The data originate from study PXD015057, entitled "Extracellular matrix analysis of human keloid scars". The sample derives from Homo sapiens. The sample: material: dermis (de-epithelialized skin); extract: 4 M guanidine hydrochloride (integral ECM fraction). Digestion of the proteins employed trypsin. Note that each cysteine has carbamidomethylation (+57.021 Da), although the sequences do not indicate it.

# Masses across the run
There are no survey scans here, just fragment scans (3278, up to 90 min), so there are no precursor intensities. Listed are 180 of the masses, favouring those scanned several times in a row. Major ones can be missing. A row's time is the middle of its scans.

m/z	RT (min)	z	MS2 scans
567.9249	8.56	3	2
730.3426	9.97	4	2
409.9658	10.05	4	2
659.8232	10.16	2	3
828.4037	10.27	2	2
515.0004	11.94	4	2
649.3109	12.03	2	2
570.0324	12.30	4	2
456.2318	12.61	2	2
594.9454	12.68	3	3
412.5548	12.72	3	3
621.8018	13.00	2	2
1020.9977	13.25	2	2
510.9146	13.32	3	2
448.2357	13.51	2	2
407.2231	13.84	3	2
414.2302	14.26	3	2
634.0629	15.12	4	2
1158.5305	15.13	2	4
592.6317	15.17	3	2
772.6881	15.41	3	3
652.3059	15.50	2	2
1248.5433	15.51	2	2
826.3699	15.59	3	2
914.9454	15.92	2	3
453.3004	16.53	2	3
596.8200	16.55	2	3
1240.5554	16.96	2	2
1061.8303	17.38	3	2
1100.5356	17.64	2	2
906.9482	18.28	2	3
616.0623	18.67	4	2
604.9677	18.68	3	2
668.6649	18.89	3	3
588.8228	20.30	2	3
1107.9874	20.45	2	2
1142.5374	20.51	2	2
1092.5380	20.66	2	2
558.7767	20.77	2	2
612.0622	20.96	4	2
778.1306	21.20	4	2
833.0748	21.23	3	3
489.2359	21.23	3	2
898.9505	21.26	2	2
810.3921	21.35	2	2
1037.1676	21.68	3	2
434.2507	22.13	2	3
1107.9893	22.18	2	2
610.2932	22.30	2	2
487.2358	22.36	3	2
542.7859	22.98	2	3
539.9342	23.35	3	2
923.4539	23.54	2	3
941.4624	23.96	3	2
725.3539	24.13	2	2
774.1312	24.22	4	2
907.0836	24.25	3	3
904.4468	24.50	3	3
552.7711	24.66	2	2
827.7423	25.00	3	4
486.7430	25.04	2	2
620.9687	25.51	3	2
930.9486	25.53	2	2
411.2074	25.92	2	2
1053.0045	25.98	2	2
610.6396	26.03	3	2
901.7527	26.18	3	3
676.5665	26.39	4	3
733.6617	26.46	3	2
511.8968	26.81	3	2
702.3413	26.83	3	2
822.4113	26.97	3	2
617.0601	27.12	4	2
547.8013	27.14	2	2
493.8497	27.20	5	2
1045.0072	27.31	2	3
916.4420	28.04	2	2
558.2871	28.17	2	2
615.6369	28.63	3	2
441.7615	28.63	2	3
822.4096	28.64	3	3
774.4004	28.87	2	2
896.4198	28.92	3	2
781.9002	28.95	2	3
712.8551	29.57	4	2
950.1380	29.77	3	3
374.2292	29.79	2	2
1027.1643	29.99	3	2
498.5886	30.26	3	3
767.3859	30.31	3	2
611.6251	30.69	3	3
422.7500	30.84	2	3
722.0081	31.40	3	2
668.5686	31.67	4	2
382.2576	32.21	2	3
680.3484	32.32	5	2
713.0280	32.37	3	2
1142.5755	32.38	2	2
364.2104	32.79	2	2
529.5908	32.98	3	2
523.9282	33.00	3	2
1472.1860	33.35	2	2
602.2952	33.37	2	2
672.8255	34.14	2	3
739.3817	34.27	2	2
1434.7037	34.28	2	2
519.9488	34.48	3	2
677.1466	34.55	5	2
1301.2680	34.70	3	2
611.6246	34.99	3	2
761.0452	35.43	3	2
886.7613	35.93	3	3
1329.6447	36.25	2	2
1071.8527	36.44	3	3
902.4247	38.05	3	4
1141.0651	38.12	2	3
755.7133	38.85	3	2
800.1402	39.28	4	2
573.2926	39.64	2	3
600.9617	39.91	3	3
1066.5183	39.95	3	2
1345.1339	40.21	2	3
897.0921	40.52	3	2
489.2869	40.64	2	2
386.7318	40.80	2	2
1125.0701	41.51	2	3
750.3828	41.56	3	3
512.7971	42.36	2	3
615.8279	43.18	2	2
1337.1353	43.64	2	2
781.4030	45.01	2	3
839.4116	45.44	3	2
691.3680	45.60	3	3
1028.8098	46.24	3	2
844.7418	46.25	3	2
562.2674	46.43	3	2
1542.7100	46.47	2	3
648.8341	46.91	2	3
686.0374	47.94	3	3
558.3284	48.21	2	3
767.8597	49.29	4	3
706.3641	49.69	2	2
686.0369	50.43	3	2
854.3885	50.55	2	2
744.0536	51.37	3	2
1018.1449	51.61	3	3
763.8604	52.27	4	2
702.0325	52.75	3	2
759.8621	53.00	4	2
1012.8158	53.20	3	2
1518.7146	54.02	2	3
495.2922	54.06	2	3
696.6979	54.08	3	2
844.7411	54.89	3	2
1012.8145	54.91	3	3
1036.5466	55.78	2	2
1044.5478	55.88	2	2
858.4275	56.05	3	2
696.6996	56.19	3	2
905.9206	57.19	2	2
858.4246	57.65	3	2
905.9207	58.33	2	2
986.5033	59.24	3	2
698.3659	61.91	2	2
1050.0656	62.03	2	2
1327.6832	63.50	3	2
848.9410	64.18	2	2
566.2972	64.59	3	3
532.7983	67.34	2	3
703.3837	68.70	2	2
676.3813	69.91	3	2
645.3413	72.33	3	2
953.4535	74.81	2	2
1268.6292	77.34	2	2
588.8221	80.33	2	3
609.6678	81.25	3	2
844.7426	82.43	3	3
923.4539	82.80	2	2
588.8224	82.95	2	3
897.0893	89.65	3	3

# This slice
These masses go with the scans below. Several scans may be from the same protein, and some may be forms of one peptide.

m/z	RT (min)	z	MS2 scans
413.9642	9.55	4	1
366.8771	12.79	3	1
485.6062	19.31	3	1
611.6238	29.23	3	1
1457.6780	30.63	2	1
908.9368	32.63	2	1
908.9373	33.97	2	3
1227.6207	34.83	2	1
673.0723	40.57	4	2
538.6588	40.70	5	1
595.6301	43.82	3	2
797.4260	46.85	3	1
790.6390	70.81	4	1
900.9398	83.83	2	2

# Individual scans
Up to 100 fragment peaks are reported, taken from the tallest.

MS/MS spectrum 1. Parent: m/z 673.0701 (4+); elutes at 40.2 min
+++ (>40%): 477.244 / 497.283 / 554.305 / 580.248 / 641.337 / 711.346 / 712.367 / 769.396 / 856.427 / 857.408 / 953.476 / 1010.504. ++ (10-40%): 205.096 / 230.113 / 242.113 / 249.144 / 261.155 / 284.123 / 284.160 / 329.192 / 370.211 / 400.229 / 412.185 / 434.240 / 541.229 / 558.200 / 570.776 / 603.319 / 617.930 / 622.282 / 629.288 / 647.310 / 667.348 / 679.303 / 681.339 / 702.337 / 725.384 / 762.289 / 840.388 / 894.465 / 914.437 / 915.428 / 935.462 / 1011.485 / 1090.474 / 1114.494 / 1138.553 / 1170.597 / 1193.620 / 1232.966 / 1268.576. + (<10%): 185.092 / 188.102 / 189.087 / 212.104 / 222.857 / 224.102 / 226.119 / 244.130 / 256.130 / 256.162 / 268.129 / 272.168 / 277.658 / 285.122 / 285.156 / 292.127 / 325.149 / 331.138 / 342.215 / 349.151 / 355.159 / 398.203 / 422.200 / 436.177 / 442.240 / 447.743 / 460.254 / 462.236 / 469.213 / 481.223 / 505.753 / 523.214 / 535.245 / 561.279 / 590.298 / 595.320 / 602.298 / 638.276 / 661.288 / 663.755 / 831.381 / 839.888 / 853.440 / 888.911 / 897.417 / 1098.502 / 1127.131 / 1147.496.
Annotation:
272.168,y2
329.192,y3
400.229,y4
497.283,y5
249.144,y5++
554.305,y6
277.658,y6++
641.337,y7
712.367,y8
769.396,y9
856.427,y10
953.476,y11
477.244,y11++
1010.504,y12
505.753,y12++
1138.553,y13
711.346,y16++
839.888,y19++
205.096,b2
292.127,b3
349.151,b4
462.236,b5
590.298,b6
647.310,b7
857.408,b9
914.437,b10
1011.485,b11
1268.576,b14
935.462,y11-H2O
561.279,y13-NH3++
702.337,y16-H2O++
831.381,y19-NH3++
331.138,b4-H2O
840.388,b9-NH3
897.417,b10-NH3
434.240,a5
185.092,internal-SP
224.102,internal-GSP-H2O
226.119,internal-GPA
242.113,internal-GSP
268.129,internal-GPP(ox)
284.123,internal-PGE
325.149,internal-GPP(ox)G
355.159,internal-PP(ox)GS
412.185,internal-PGEQ
Putative peptide: GFSGLQGPP(ox)GPP(ox)GSPGEQGPSGASGPAGPR (favoured, 65%) / anything else (outside chance, 35%)
Source protein: Collagen alpha-1(I) chain (COL1A1, P02452), if the peptide is right

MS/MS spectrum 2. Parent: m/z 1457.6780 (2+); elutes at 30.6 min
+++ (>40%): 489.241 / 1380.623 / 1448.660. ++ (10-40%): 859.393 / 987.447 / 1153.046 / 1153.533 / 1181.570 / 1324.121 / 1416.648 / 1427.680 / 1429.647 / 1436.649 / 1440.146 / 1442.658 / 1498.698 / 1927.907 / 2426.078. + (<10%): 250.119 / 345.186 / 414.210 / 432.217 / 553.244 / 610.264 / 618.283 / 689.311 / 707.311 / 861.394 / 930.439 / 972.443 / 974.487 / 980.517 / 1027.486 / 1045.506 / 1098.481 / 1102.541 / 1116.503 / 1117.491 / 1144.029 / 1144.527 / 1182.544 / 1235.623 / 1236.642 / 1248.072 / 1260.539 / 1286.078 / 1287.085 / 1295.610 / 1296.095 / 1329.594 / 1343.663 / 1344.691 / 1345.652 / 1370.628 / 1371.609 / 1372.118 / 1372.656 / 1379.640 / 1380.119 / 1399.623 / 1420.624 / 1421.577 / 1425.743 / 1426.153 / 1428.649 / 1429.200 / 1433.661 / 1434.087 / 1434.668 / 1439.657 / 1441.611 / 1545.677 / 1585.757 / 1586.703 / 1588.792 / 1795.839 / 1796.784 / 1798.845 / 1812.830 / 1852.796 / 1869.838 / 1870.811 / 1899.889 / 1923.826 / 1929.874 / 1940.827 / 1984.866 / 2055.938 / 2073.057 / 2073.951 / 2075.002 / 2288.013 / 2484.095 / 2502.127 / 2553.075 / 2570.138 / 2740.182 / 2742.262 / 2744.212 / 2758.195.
Annotation:
345.186,y3
432.217,y4
489.241,y5
618.283,y6
689.311,y7
859.393,y9
930.439,y10
987.447,y11
1116.503,y12
1329.594,y14
1416.648,y15
1545.677,y16
1812.830,y19
1869.838,y20
1027.486,y22++
1153.046,y25++
1181.570,y26++
1295.610,y28++
1324.121,y29++
1380.623,y30++
553.244,b6
610.264,b7
707.311,b8
861.394,b10
974.487,b11
1045.506,b12
1102.541,b13
1498.698,b17
1585.757,b18
1798.845,b20
1927.907,b21
2055.938,b23
2426.078,b27
2570.138,b29
2740.182,b31
1370.628,b31++
414.210,y4-H2O
1098.481,y12-H2O
1399.623,y15-NH3
1852.796,y20-NH3
1923.826,y21-NH3
2288.013,y25-NH3
1144.029,y25-H2O++
1144.527,y25-NH3++
1287.085,y28-NH3++
2742.262,y30-H2O
1371.609,y30-H2O++
1372.118,y30-NH3++
1420.624,y31-NH3++
250.119,b3-H2O
1899.889,a21
1448.660,precursor-H2O++
Putative peptide: GPP(ox)GPMGPPGLAGPP(ox)GESGREGAP(ox)GAEGSP(ox)GR (favoured, 70%) / anything else (outside chance, 30%)
Source protein: Collagen alpha-1(I) chain (COL1A1, P02452), if the peptide is right

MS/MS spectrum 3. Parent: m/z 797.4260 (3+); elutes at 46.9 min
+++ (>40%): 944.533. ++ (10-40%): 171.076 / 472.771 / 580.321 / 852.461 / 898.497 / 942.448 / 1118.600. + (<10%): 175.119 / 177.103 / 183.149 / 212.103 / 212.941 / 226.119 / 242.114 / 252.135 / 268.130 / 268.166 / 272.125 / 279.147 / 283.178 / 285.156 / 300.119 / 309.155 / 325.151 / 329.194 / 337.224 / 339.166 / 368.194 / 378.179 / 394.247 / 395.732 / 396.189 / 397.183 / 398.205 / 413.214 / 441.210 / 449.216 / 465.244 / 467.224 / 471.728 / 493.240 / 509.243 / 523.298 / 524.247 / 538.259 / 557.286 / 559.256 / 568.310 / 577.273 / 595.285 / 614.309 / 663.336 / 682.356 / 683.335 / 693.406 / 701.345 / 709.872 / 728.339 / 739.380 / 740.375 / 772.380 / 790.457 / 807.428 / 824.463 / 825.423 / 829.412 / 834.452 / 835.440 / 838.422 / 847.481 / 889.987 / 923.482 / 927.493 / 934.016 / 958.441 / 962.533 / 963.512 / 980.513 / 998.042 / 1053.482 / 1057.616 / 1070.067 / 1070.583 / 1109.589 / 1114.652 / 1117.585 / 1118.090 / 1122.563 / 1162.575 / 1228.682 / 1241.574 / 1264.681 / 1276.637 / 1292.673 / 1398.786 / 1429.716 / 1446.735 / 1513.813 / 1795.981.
Annotation:
175.119,y1
329.194,y3
523.298,y5
580.321,y6
693.406,y7
790.457,y8
395.732,y8++
847.481,y9
944.533,y10
472.771,y10++
1057.616,y11
1228.682,y13
1398.786,y15
1513.813,y16
1795.981,y19
898.497,y19++
934.016,y20++
962.533,y21++
998.042,y22++
1070.067,y24++
1118.600,y25++
252.135,b3
309.155,b4
396.189,b5
467.224,b6
524.247,b7
595.285,b8
1162.575,b14
1276.637,b15
1446.735,b17
889.987,y19-NH3++
1109.589,y25-H2O++
378.179,b5-H2O
449.216,b6-H2O
577.273,b8-H2O
1429.716,b17-NH3
368.194,a5
226.119,internal-GAP
242.114,internal-PGS
268.166,internal-GLP
283.178,internal-PGK
285.156,internal-GLN
339.166,internal-PPGS
398.205,internal-PGKD
441.210,internal-PGSAGA
568.310,internal-PGKDGL
Putative peptide: GPPGSAGAPGKDGLNGLPGPIGPPGPR (secure, 99%)
Source protein: Collagen alpha-1(I) chain (COL1A1, P02452)

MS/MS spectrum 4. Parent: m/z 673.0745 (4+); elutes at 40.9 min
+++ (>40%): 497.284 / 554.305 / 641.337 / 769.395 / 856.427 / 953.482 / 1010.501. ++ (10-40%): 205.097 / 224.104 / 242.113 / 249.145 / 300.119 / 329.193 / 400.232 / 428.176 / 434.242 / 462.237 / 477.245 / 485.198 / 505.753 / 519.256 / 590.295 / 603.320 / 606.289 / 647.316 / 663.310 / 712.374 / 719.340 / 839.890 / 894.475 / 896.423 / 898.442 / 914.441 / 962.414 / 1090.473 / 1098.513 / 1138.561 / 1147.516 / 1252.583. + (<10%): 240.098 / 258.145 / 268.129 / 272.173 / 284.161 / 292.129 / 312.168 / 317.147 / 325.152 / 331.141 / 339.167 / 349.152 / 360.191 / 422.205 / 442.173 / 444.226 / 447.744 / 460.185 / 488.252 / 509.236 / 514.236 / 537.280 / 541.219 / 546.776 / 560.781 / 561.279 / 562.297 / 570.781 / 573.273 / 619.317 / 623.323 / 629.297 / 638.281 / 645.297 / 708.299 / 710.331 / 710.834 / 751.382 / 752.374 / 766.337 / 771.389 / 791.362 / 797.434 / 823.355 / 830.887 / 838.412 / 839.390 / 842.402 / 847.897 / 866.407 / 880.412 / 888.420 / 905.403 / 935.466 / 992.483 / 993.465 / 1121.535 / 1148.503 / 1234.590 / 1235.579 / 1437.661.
Annotation:
272.173,y2
329.193,y3
400.232,y4
497.284,y5
249.145,y5++
554.305,y6
641.337,y7
712.374,y8
769.395,y9
856.427,y10
953.482,y11
477.245,y11++
1010.501,y12
505.753,y12++
1138.561,y13
1437.661,y16
719.340,y16++
791.362,y18++
839.890,y19++
888.420,y20++
205.097,b2
292.129,b3
349.152,b4
462.237,b5
590.295,b6
647.316,b7
914.441,b10
312.168,y3-NH3
537.280,y6-NH3
623.323,y7-H2O
751.382,y9-H2O
752.374,y9-NH3
838.412,y10-H2O
935.466,y11-H2O
992.483,y12-H2O
1121.535,y13-NH3
560.781,y13-H2O++
710.331,y16-H2O++
830.887,y19-H2O++
331.141,b4-H2O
444.226,b5-H2O
573.273,b6-NH3
896.423,b10-H2O
1234.590,b14-H2O
1235.579,b14-NH3
434.242,a5
562.297,a6
619.317,a7
224.104,internal-PGS-H2O
242.113,internal-PGS
258.145,internal-SGL
268.129,internal-GPP(ox)
300.119,internal-P(ox)GE
325.152,internal-GPP(ox)G
339.167,internal-PPGS
422.205,internal-P(ox)GPPG
428.176,internal-P(ox)GEQ
485.198,internal-P(ox)GEQG
509.236,internal-P(ox)GPPGS
519.256,internal-PP(ox)GPPG
561.279,y13-H2O++ 13C
710.834,y16-H2O++ 13C
Putative peptide: GFSGLQGPP(ox)GPPGSP(ox)GEQGPSGASGPAGPR (outside chance, 30%) / anything else (favoured, 70%)
Source protein: Collagen alpha-1(I) chain (COL1A1, P02452), if the peptide is right

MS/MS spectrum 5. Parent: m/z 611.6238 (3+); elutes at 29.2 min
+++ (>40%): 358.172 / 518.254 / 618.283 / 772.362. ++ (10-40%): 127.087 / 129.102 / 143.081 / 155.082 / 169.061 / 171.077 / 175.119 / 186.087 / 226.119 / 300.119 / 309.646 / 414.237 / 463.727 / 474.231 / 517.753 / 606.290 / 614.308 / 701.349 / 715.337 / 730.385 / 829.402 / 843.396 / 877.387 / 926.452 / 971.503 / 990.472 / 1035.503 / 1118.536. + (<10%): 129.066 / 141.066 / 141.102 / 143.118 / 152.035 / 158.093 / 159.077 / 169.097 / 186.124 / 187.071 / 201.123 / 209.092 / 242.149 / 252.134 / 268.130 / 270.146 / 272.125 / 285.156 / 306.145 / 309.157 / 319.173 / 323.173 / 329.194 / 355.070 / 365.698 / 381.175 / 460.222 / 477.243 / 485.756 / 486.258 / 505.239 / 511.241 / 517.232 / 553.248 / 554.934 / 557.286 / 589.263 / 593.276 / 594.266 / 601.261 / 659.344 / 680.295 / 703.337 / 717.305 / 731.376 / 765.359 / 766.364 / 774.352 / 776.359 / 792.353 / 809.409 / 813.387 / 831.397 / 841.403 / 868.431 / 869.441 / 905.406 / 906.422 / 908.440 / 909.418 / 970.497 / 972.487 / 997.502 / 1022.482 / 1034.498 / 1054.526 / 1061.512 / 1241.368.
Annotation:
175.119,y1
319.173,y3
505.239,y5
618.283,y6
309.646,y6++
715.337,y7
358.172,y7++
772.362,y8
843.396,y9
155.082,b2
268.130,b3
553.248,b6
877.387,b10
990.472,b11
1061.512,b12
1118.536,b13
158.093,y1-NH3
601.261,y6-NH3
127.087,a2
226.119,internal-AGP
242.149,internal-GLA
300.119,internal-P(ox)GE
Putative peptide: GPP(ox)GPMGPP(ox)GLAGPP(ox)GESGR (outside chance, 30%) / GPPGPMGP(ox)P(ox)GLAGPP(ox)GESGR (outside chance, 15%) / GPPGP(ox)MGPP(ox)GLAGPP(ox)GESGR (outside chance, 10%) / GPPGPM(ox)GPP(ox)GLAGPP(ox)GESGR (outside chance, 10%) / anything else (outside chance, 35%)
Too few site-determining ions to place the modification firmly.
Source protein: Collagen alpha-1(I) chain (COL1A1, P02452), if the peptide is right

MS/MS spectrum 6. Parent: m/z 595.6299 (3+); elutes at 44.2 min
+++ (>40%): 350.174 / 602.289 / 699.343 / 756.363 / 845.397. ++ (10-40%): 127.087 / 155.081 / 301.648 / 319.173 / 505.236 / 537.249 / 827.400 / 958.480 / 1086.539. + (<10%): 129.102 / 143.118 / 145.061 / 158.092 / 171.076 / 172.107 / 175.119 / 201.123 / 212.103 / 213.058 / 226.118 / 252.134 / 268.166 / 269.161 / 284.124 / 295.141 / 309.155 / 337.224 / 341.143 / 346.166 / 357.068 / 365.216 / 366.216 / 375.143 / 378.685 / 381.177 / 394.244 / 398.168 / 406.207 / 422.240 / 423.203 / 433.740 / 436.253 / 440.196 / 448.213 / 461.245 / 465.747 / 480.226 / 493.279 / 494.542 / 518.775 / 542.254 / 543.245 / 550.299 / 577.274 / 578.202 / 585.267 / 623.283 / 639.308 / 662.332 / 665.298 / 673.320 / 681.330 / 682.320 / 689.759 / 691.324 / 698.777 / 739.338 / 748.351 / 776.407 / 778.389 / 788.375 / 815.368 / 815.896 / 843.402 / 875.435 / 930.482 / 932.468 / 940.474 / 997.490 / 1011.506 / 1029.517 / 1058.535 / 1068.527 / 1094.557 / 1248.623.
Annotation:
175.119,y1
319.173,y3
448.213,y4
505.236,y5
602.289,y6
301.648,y6++
699.343,y7
350.174,y7++
756.363,y8
378.685,y8++
827.400,y9
1094.557,y12
1248.623,y14
815.896,y18++
155.081,b2
252.134,b3
309.155,b4
406.207,b5
537.249,b6
691.324,b8
788.375,b9
845.397,b10
958.480,b11
1029.517,b12
1086.539,b13
158.092,y1-NH3
585.267,y6-NH3
681.330,y7-H2O
682.320,y7-NH3
739.338,y8-NH3
1011.506,b12-H2O
1068.527,b13-H2O
127.087,a2
930.482,a11
145.061,internal-SG
226.118,internal-AGP
268.166,internal-PGL
284.124,internal-PGE
365.216,internal-PPGL
381.177,internal-PPGE
436.253,internal-PPGLA
440.196,internal-PGPMG
480.226,internal-PPGPM
493.279,internal-PPGLAG
Putative peptide: GPPGPMGPPGLAGPPGESGR (secure, 98%)
Source protein: Collagen alpha-1(I) chain (COL1A1, P02452)

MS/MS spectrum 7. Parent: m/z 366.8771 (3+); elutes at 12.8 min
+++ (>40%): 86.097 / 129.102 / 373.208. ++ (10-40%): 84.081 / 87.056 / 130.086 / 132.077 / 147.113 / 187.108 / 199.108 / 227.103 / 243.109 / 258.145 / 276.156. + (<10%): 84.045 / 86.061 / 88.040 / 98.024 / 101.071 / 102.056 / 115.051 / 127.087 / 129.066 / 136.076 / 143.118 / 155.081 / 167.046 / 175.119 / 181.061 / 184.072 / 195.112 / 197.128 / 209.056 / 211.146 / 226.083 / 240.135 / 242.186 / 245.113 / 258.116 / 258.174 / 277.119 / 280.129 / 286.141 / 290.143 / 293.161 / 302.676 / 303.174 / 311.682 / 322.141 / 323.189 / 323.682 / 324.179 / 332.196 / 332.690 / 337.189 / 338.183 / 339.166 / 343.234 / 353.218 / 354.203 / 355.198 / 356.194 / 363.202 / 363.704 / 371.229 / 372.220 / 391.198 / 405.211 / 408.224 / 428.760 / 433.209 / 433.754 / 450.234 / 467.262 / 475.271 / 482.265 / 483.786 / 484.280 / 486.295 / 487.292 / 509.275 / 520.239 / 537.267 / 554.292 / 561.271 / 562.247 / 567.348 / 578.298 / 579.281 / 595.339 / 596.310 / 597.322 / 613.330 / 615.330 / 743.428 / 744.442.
Annotation:
147.113,y1
276.156,y2
373.208,y3
187.108,y3++
486.295,y4
615.330,y5
743.428,y6
372.220,y6++
428.760,y7++
243.109,b2
356.194,b3
613.330,b5
129.102,y1-H2O
130.086,y1-NH3
258.145,y2-H2O
355.198,y3-H2O
597.322,y5-H2O
483.786,y8-H2O++
226.083,b2-NH3
338.183,b3-H2O
339.166,b3-NH3
467.262,b4-NH3
596.310,b5-NH3
87.056,a1
199.108,internal-PE-CO
211.146,internal-LP
227.103,internal-PE
242.186,internal-LK
353.218,internal-LKE-H2O
371.229,internal-LKE
84.045,imm E-H2O
84.081,imm K-NH3
86.097,imm L/I
101.071,imm Q
102.056,imm E
Putative peptide: NQLKELPEK (secure, 99%)
Source protein: Decorin (DCN, P07585)

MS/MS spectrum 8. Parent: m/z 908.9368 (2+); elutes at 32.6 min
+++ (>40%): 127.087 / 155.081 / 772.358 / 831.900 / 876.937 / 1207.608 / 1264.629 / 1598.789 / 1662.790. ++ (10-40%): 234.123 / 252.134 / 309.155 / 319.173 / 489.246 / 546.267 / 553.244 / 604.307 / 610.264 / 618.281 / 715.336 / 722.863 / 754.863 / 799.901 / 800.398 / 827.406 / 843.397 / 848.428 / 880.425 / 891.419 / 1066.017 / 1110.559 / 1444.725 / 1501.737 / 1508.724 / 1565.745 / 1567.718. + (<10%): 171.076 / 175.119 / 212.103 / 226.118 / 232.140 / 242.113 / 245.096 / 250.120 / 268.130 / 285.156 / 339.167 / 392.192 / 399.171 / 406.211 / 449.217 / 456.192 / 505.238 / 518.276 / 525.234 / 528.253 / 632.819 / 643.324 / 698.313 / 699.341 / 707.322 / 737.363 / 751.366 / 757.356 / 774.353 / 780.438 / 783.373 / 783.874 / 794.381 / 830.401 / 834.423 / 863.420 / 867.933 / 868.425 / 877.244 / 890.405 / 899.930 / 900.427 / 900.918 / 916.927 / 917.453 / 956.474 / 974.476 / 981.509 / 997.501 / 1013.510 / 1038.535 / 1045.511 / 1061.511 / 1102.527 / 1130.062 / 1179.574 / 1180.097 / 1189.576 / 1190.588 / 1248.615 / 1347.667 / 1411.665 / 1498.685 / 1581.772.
Relative to scan 6, the neutral mass is about 31.99 Da heavier. Recurring here: scan 6's b2, b3, b4, b5, y1, y3 and y5. Moved by the same mass, divided by the ion's charge: that scan's y18++ to 831.900.
Annotation:
175.119,y1
232.140,y2
319.173,y3
505.238,y5
618.281,y6
715.336,y7
772.358,y8
843.397,y9
956.474,y10
1013.510,y11
1110.559,y12
1207.608,y13
604.307,y13++
1264.629,y14
632.819,y14++
1411.665,y15
1508.724,y16
754.863,y16++
1565.745,y17
783.373,y17++
1662.790,y18
831.900,y18++
880.425,y19++
155.081,b2
252.134,b3
309.155,b4
406.211,b5
553.244,b6
610.264,b7
707.322,b8
974.476,b11
1045.511,b12
1102.527,b13
1498.685,b17
698.313,y7-NH3
1190.588,y13-NH3
1347.667,y15-CH4SO
1444.725,y16-CH4SO
722.863,y16-CH4SO++
1501.737,y17-CH4SO
1598.789,y18-CH4SO
799.901,y18-CH4SO++
848.428,y19-CH4SO++
234.123,b3-H2O
489.246,b6-CH4SO
546.267,b7-CH4SO
643.324,b8-CH4SO
1038.535,b13-CH4SO
1567.718,b18-H2O
127.087,a2
876.937,precursor-CH4SO++
899.930,precursor-H2O++
900.427,precursor-NH3++
171.076,internal-P(ox)G
226.118,internal-AGP
245.096,internal-PM(ox)
268.130,internal-GPP(ox)
339.167,internal-AGPP(ox)
399.171,internal-PGPM(ox)
456.192,internal-PGPM(ox)G
783.874,y17++ 13C
800.398,y18-CH4SO++ 13C
Putative peptide: GPPGPM(ox)GPPGLAGPP(ox)GESGR (probable, 90%)
Source protein: Collagen alpha-1(I) chain (COL1A1, P02452)

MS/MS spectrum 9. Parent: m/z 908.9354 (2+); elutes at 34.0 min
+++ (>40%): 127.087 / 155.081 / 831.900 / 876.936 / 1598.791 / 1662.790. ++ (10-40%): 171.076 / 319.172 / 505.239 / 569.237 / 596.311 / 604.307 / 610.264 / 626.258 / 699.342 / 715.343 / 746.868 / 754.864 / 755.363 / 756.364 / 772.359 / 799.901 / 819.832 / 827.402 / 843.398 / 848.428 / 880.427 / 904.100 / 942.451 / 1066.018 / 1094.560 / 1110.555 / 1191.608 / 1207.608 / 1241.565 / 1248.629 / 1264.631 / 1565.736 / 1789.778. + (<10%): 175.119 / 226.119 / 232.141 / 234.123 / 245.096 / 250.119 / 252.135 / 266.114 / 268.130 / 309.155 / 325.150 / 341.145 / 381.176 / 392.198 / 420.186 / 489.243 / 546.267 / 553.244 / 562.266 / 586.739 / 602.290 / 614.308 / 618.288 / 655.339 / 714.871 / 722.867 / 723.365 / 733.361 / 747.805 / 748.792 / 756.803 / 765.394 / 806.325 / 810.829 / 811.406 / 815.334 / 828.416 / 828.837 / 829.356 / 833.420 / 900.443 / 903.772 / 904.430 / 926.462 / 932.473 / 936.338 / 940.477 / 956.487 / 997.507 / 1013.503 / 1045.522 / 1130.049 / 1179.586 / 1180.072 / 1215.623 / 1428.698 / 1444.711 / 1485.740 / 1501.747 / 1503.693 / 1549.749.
Annotation:
175.119,y1
232.141,y2
319.172,y3
505.239,y5
602.290,y6
699.342,y7
756.364,y8
827.402,y9
940.477,y10
997.507,y11
1110.555,y12
1207.608,y13
604.307,y13++
1264.631,y14
746.868,y16++
1549.749,y17
1662.790,y18
831.900,y18++
880.427,y19++
155.081,b2
268.130,b3
325.150,b4
553.244,b6
610.264,b7
250.119,b3-H2O
127.087,a2
171.076,internal-P(ox)G
226.119,internal-AGP
252.135,internal-GPP
309.155,internal-GPPG
381.176,internal-PPGE
Putative peptide: GPP(ox)GPMGPP(ox)GLAGPPGESGR (outside chance, 35%) / GPP(ox)GPMGPPGLAGPP(ox)GESGR (outside chance, 20%) / anything else (uncertain, 45%)
Too few site-determining ions to place the modification firmly.
Source protein: Collagen alpha-1(I) chain (COL1A1, P02452), if the peptide is right

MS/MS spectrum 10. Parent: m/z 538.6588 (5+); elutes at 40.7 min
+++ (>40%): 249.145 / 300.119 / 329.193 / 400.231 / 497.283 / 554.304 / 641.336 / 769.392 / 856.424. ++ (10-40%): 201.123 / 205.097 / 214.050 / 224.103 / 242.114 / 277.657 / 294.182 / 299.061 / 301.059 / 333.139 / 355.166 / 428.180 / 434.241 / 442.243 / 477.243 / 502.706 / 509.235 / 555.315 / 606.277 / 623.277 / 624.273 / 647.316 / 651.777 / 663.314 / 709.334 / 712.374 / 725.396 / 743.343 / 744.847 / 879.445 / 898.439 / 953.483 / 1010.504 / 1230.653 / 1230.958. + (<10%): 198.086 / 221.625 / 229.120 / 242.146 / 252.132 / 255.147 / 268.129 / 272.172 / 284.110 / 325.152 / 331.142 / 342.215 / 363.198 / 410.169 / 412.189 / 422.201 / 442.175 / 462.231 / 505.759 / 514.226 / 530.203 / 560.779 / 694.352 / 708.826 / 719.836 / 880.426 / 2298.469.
Annotation:
272.172,y2
329.193,y3
400.231,y4
497.283,y5
249.145,y5++
554.304,y6
277.657,y6++
641.336,y7
712.374,y8
769.392,y9
856.424,y10
953.483,y11
477.243,y11++
1010.504,y12
505.759,y12++
205.097,b2
462.231,b5
647.316,b7
898.439,b10
255.147,y2-NH3
560.779,y13-H2O++
331.142,b4-H2O
880.426,b10-H2O
434.241,a5
224.103,internal-GPS-H2O
242.114,internal-GPS
252.132,internal-GPP
268.129,internal-GPP(ox)
300.119,internal-P(ox)GE
325.152,internal-GPP(ox)G
422.201,internal-PGPP(ox)G
428.180,internal-P(ox)GEQ
509.235,internal-PGPP(ox)GS
Putative peptide: GFSGLQGPPGPP(ox)GSP(ox)GEQGPSGASGPAGPR (favoured, 65%) / anything else (outside chance, 35%)
Source protein: Collagen alpha-1(I) chain (COL1A1, P02452), if the peptide is right

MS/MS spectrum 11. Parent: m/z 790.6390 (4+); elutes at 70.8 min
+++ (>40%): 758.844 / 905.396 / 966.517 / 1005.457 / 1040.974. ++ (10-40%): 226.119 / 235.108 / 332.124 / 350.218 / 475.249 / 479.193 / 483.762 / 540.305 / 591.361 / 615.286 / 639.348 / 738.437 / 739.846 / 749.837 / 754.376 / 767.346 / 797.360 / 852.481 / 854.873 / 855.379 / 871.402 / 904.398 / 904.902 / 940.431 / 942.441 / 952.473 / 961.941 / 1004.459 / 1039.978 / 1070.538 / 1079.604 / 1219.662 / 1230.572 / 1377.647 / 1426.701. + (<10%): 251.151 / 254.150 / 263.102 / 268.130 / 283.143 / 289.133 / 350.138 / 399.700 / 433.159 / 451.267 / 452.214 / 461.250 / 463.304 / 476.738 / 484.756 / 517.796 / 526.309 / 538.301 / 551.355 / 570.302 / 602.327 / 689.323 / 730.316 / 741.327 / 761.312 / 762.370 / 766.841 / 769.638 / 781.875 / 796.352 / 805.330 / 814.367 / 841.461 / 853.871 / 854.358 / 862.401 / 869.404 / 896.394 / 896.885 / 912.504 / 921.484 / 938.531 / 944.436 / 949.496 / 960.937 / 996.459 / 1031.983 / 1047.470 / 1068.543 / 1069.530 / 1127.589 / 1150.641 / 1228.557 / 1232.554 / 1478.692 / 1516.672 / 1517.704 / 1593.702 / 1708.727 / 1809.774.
Annotation:
451.267,y3
538.301,y4
639.348,y5
754.376,y6
869.404,y7
940.431,y8
1068.543,y9
1228.557,y10
796.352,y13++
853.871,y14++
904.398,y15++
960.937,y16++
1004.459,y17++
1039.978,y18++
350.218,b3
463.304,b4
591.361,b5
738.437,b6
852.481,b7
966.517,b8
483.762,b8++
1079.604,b9
540.305,b9++
1150.641,b10
949.496,b8-NH3
475.249,b8-NH3++
1219.662,b11-H2O
433.159,internal-TDDT
904.902,y15++ 13C
905.396,y15++ 13C2
Putative peptide: VIHLQFNNIASITDDTFCKAN(deam)DTSYIR isolated at M+2 (probable, 90%)
Source protein: Mimecan (OGN, P20774)

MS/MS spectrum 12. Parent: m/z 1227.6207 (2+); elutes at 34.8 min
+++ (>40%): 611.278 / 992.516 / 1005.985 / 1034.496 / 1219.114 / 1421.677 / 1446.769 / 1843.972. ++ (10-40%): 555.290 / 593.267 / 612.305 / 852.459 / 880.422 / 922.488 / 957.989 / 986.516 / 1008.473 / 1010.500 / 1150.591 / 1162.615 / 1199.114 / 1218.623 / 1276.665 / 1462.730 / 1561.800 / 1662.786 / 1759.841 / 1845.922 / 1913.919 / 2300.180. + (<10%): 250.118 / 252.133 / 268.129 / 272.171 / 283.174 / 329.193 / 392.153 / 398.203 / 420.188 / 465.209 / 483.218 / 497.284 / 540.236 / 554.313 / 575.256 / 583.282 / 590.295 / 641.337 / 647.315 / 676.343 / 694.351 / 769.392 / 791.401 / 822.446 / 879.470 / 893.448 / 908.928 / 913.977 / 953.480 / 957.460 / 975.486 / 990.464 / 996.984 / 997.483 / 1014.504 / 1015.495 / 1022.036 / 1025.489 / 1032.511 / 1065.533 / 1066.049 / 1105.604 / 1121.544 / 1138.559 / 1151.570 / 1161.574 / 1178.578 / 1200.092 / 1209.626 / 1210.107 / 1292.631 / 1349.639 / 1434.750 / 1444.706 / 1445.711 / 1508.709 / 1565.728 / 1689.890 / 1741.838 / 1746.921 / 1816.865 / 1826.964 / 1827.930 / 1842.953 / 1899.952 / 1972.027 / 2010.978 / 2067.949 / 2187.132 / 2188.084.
Annotation:
272.171,y2
329.193,y3
555.290,y5
612.305,y6
822.446,y8
879.470,y9
992.516,y10
1105.604,y11
1162.615,y12
1276.665,y13
1446.769,y15
1561.800,y16
1689.890,y17
1746.921,y18
1843.972,y19
922.488,y19++
1972.027,y21
986.516,y21++
1022.036,y22++
2187.132,y24
2300.180,y25
1150.591,y25++
1199.114,y26++
268.129,b3
483.218,b6
540.236,b7
611.278,b8
893.448,b11
1008.473,b12
1178.578,b14
1292.631,b15
1349.639,b16
1462.730,b17
1842.953,b21
1899.952,b22
975.486,y10-NH3
913.977,y19-NH3++
250.118,b3-H2O
465.209,b6-H2O
593.267,b8-H2O
990.464,b12-H2O
1444.706,b17-H2O
1445.711,b17-NH3
583.282,a8
1218.623,precursor-H2O++
1219.114,precursor-NH3++
283.174,internal-PGK
398.203,internal-PGKD
Putative peptide: GPP(ox)GSAGAPGKDGLNGLP(ox)GPIGP(ox)P(ox)GPR (favoured, 75%) / anything else (outside chance, 25%)
Source protein: Collagen alpha-1(I) chain (COL1A1, P02452), if the peptide is right

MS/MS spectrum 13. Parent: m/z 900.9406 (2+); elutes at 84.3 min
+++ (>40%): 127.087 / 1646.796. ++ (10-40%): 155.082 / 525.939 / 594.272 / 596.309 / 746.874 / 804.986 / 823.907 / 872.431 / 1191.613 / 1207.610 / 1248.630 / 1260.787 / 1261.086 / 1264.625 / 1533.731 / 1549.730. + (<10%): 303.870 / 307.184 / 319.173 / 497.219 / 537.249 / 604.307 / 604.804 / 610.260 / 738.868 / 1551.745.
Annotation:
319.173,y3
1207.610,y13
604.307,y13++
1264.625,y14
746.874,y16++
1549.730,y17
1646.796,y18
823.907,y18++
872.431,y19++
155.082,b2
537.249,b6
594.272,b7
1551.745,b18-H2O
127.087,a2
604.804,y13++ 13C
Putative peptide: GPPGPMGPP(ox)GLAGPPGESGR (outside chance, 15%) / GPPGPMGPPGLAGPP(ox)GESGR (outside chance, 15%) / anything else (favoured, 70%)
Too few site-determining ions to place the modification firmly.
Source protein: Collagen alpha-1(I) chain (COL1A1, P02452), if the peptide is right

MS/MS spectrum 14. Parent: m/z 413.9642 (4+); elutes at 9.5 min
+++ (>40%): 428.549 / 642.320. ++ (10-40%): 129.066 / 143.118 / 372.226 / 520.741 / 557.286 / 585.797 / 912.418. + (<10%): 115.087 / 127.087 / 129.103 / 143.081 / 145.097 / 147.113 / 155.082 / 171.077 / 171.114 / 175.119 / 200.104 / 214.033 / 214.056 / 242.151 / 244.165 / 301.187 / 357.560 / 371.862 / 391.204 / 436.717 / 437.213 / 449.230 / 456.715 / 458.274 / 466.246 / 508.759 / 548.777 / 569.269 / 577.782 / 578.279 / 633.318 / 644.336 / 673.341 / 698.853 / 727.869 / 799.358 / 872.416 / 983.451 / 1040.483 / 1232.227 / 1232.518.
Annotation:
147.113,y1
578.279,y10++
642.320,y11++
428.549,y11+++
698.853,y12++
466.246,y12+++
129.103,y1-H2O
633.318,y11-H2O++
242.151,internal-QL
Putative peptide: QQLQMEVKM(ox)LSSSK (outside chance, 30%) / QQLQM(ox)EVKMLSSSK (outside chance, 25%) / anything else (uncertain, 45%)
Too few site-determining ions to place the modification firmly.
Source protein: Ski-like protein (SKIL, P12757), if the peptide is right

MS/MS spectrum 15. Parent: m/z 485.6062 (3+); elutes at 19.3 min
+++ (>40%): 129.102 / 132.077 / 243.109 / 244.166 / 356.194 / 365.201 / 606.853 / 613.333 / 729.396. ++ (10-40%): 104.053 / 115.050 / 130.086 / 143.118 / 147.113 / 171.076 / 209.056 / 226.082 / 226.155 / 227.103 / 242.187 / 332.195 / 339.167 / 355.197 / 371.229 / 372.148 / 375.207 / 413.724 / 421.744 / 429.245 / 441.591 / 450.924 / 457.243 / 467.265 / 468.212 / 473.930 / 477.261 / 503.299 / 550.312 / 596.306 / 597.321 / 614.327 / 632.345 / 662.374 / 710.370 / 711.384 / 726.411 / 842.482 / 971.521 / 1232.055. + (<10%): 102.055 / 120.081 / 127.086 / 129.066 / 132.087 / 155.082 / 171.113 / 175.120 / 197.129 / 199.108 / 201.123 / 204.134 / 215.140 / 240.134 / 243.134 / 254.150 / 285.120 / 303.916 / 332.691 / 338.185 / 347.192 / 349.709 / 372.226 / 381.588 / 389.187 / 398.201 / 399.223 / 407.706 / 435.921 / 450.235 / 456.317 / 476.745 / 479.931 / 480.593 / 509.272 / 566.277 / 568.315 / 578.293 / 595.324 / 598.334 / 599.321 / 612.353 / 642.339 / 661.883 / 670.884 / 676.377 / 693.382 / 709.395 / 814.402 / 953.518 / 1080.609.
Relative to scan 7, the neutral mass is about 356.19 Da heavier. The peaks in common include that scan's b2, b3, b5 and y1. Shifted by that mass, divided by the ion's charge: that scan's y2 to 632.345 (y5 here), y3 to 729.396 (y6 here), y3++ to 365.201 (y6++ here), y4 to 842.482 (y7 here), y5 to 971.521 (y8 here).
Annotation:
147.113,y1
244.166,y2
375.207,y3
503.299,y4
632.345,y5
729.396,y6
365.201,y6++
842.482,y7
421.744,y7++
971.521,y8
550.312,y9++
606.853,y10++
670.884,y11++
243.109,b2
356.194,b3
613.333,b5
726.411,b6
1080.609,b9
129.102,y1-H2O
130.086,y1-NH3
226.155,y2-H2O
614.327,y5-H2O
711.384,y6-H2O
953.518,y8-H2O
477.261,y8-H2O++
598.334,y10-NH3++
661.883,y11-H2O++
662.374,y11-NH3++
226.082,b2-NH3
338.185,b3-H2O
339.167,b3-NH3
467.265,b4-NH3
595.324,b5-H2O
596.306,b5-NH3
709.395,b6-NH3
355.197,b6-NH3++
597.321,b10-H2O++
479.931,precursor-NH3+++
199.108,internal-PE-CO
215.140,internal-EL-CO
227.103,internal-PE
242.187,internal-LK
243.134,internal-EL
371.229,internal-LKE
389.187,internal-EKM
102.055,imm E
104.053,imm M
Putative peptide: NQLKELPEKMPK (secure, 99%)
Source protein: Decorin (DCN, P07585)

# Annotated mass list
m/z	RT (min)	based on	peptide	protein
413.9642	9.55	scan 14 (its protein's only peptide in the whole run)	QQLQMEVKM(ox)LSSSK (only a guess)	SKIL, if the peptide is right (rests on one peptide)
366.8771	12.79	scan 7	NQLKELPEK	DCN
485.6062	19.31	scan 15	NQLKELPEKMPK	DCN
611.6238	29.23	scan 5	GPP(ox)GPMGPP(ox)GLAGPP(ox)GESGR (only a guess)	COL1A1, if the peptide is right
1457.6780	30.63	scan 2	GPP(ox)GPMGPPGLAGPP(ox)GESGREGAP(ox)GAEGSP(ox)GR (uncertain)	COL1A1, if the peptide is right
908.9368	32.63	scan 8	GPPGPM(ox)GPPGLAGPP(ox)GESGR	COL1A1
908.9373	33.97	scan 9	GPP(ox)GPMGPP(ox)GLAGPPGESGR (only a guess)	COL1A1, if the peptide is right
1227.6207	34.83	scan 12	GPP(ox)GSAGAPGKDGLNGLP(ox)GPIGP(ox)P(ox)GPR (uncertain)	COL1A1, if the peptide is right
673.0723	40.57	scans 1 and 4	GFSGLQGPP(ox)GPP(ox)GSPGEQGPSGASGPAGPR (uncertain)	COL1A1, if the peptide is right
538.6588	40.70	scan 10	GFSGLQGPPGPP(ox)GSP(ox)GEQGPSGASGPAGPR (uncertain)	COL1A1, if the peptide is right
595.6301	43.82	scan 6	GPPGPMGPPGLAGPPGESGR	COL1A1
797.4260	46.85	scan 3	GPPGSAGAPGKDGLNGLPGPIGPPGPR	COL1A1
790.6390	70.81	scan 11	VIHLQFNNIASITDDTFCKAN(deam)DTSYIR isolated at M+2	OGN
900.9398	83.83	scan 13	GPPGPMGPP(ox)GLAGPPGESGR (only a guess)	COL1A1, if the peptide is right

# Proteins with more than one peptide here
- Scans 3, 6 and 8: 2 peptides of Collagen alpha-1(I) chain (COL1A1, P02452). These scans cover residues 995-1014 and 1142-1168 of its 1464 residues. Scans 1, 2, 4, 5, 9, 10, 12 and 13 may belong here too.
- Scans 7 and 15: 2 peptides of Decorin (DCN, P07585). These scans cover residues 139-150 of its 359 residues.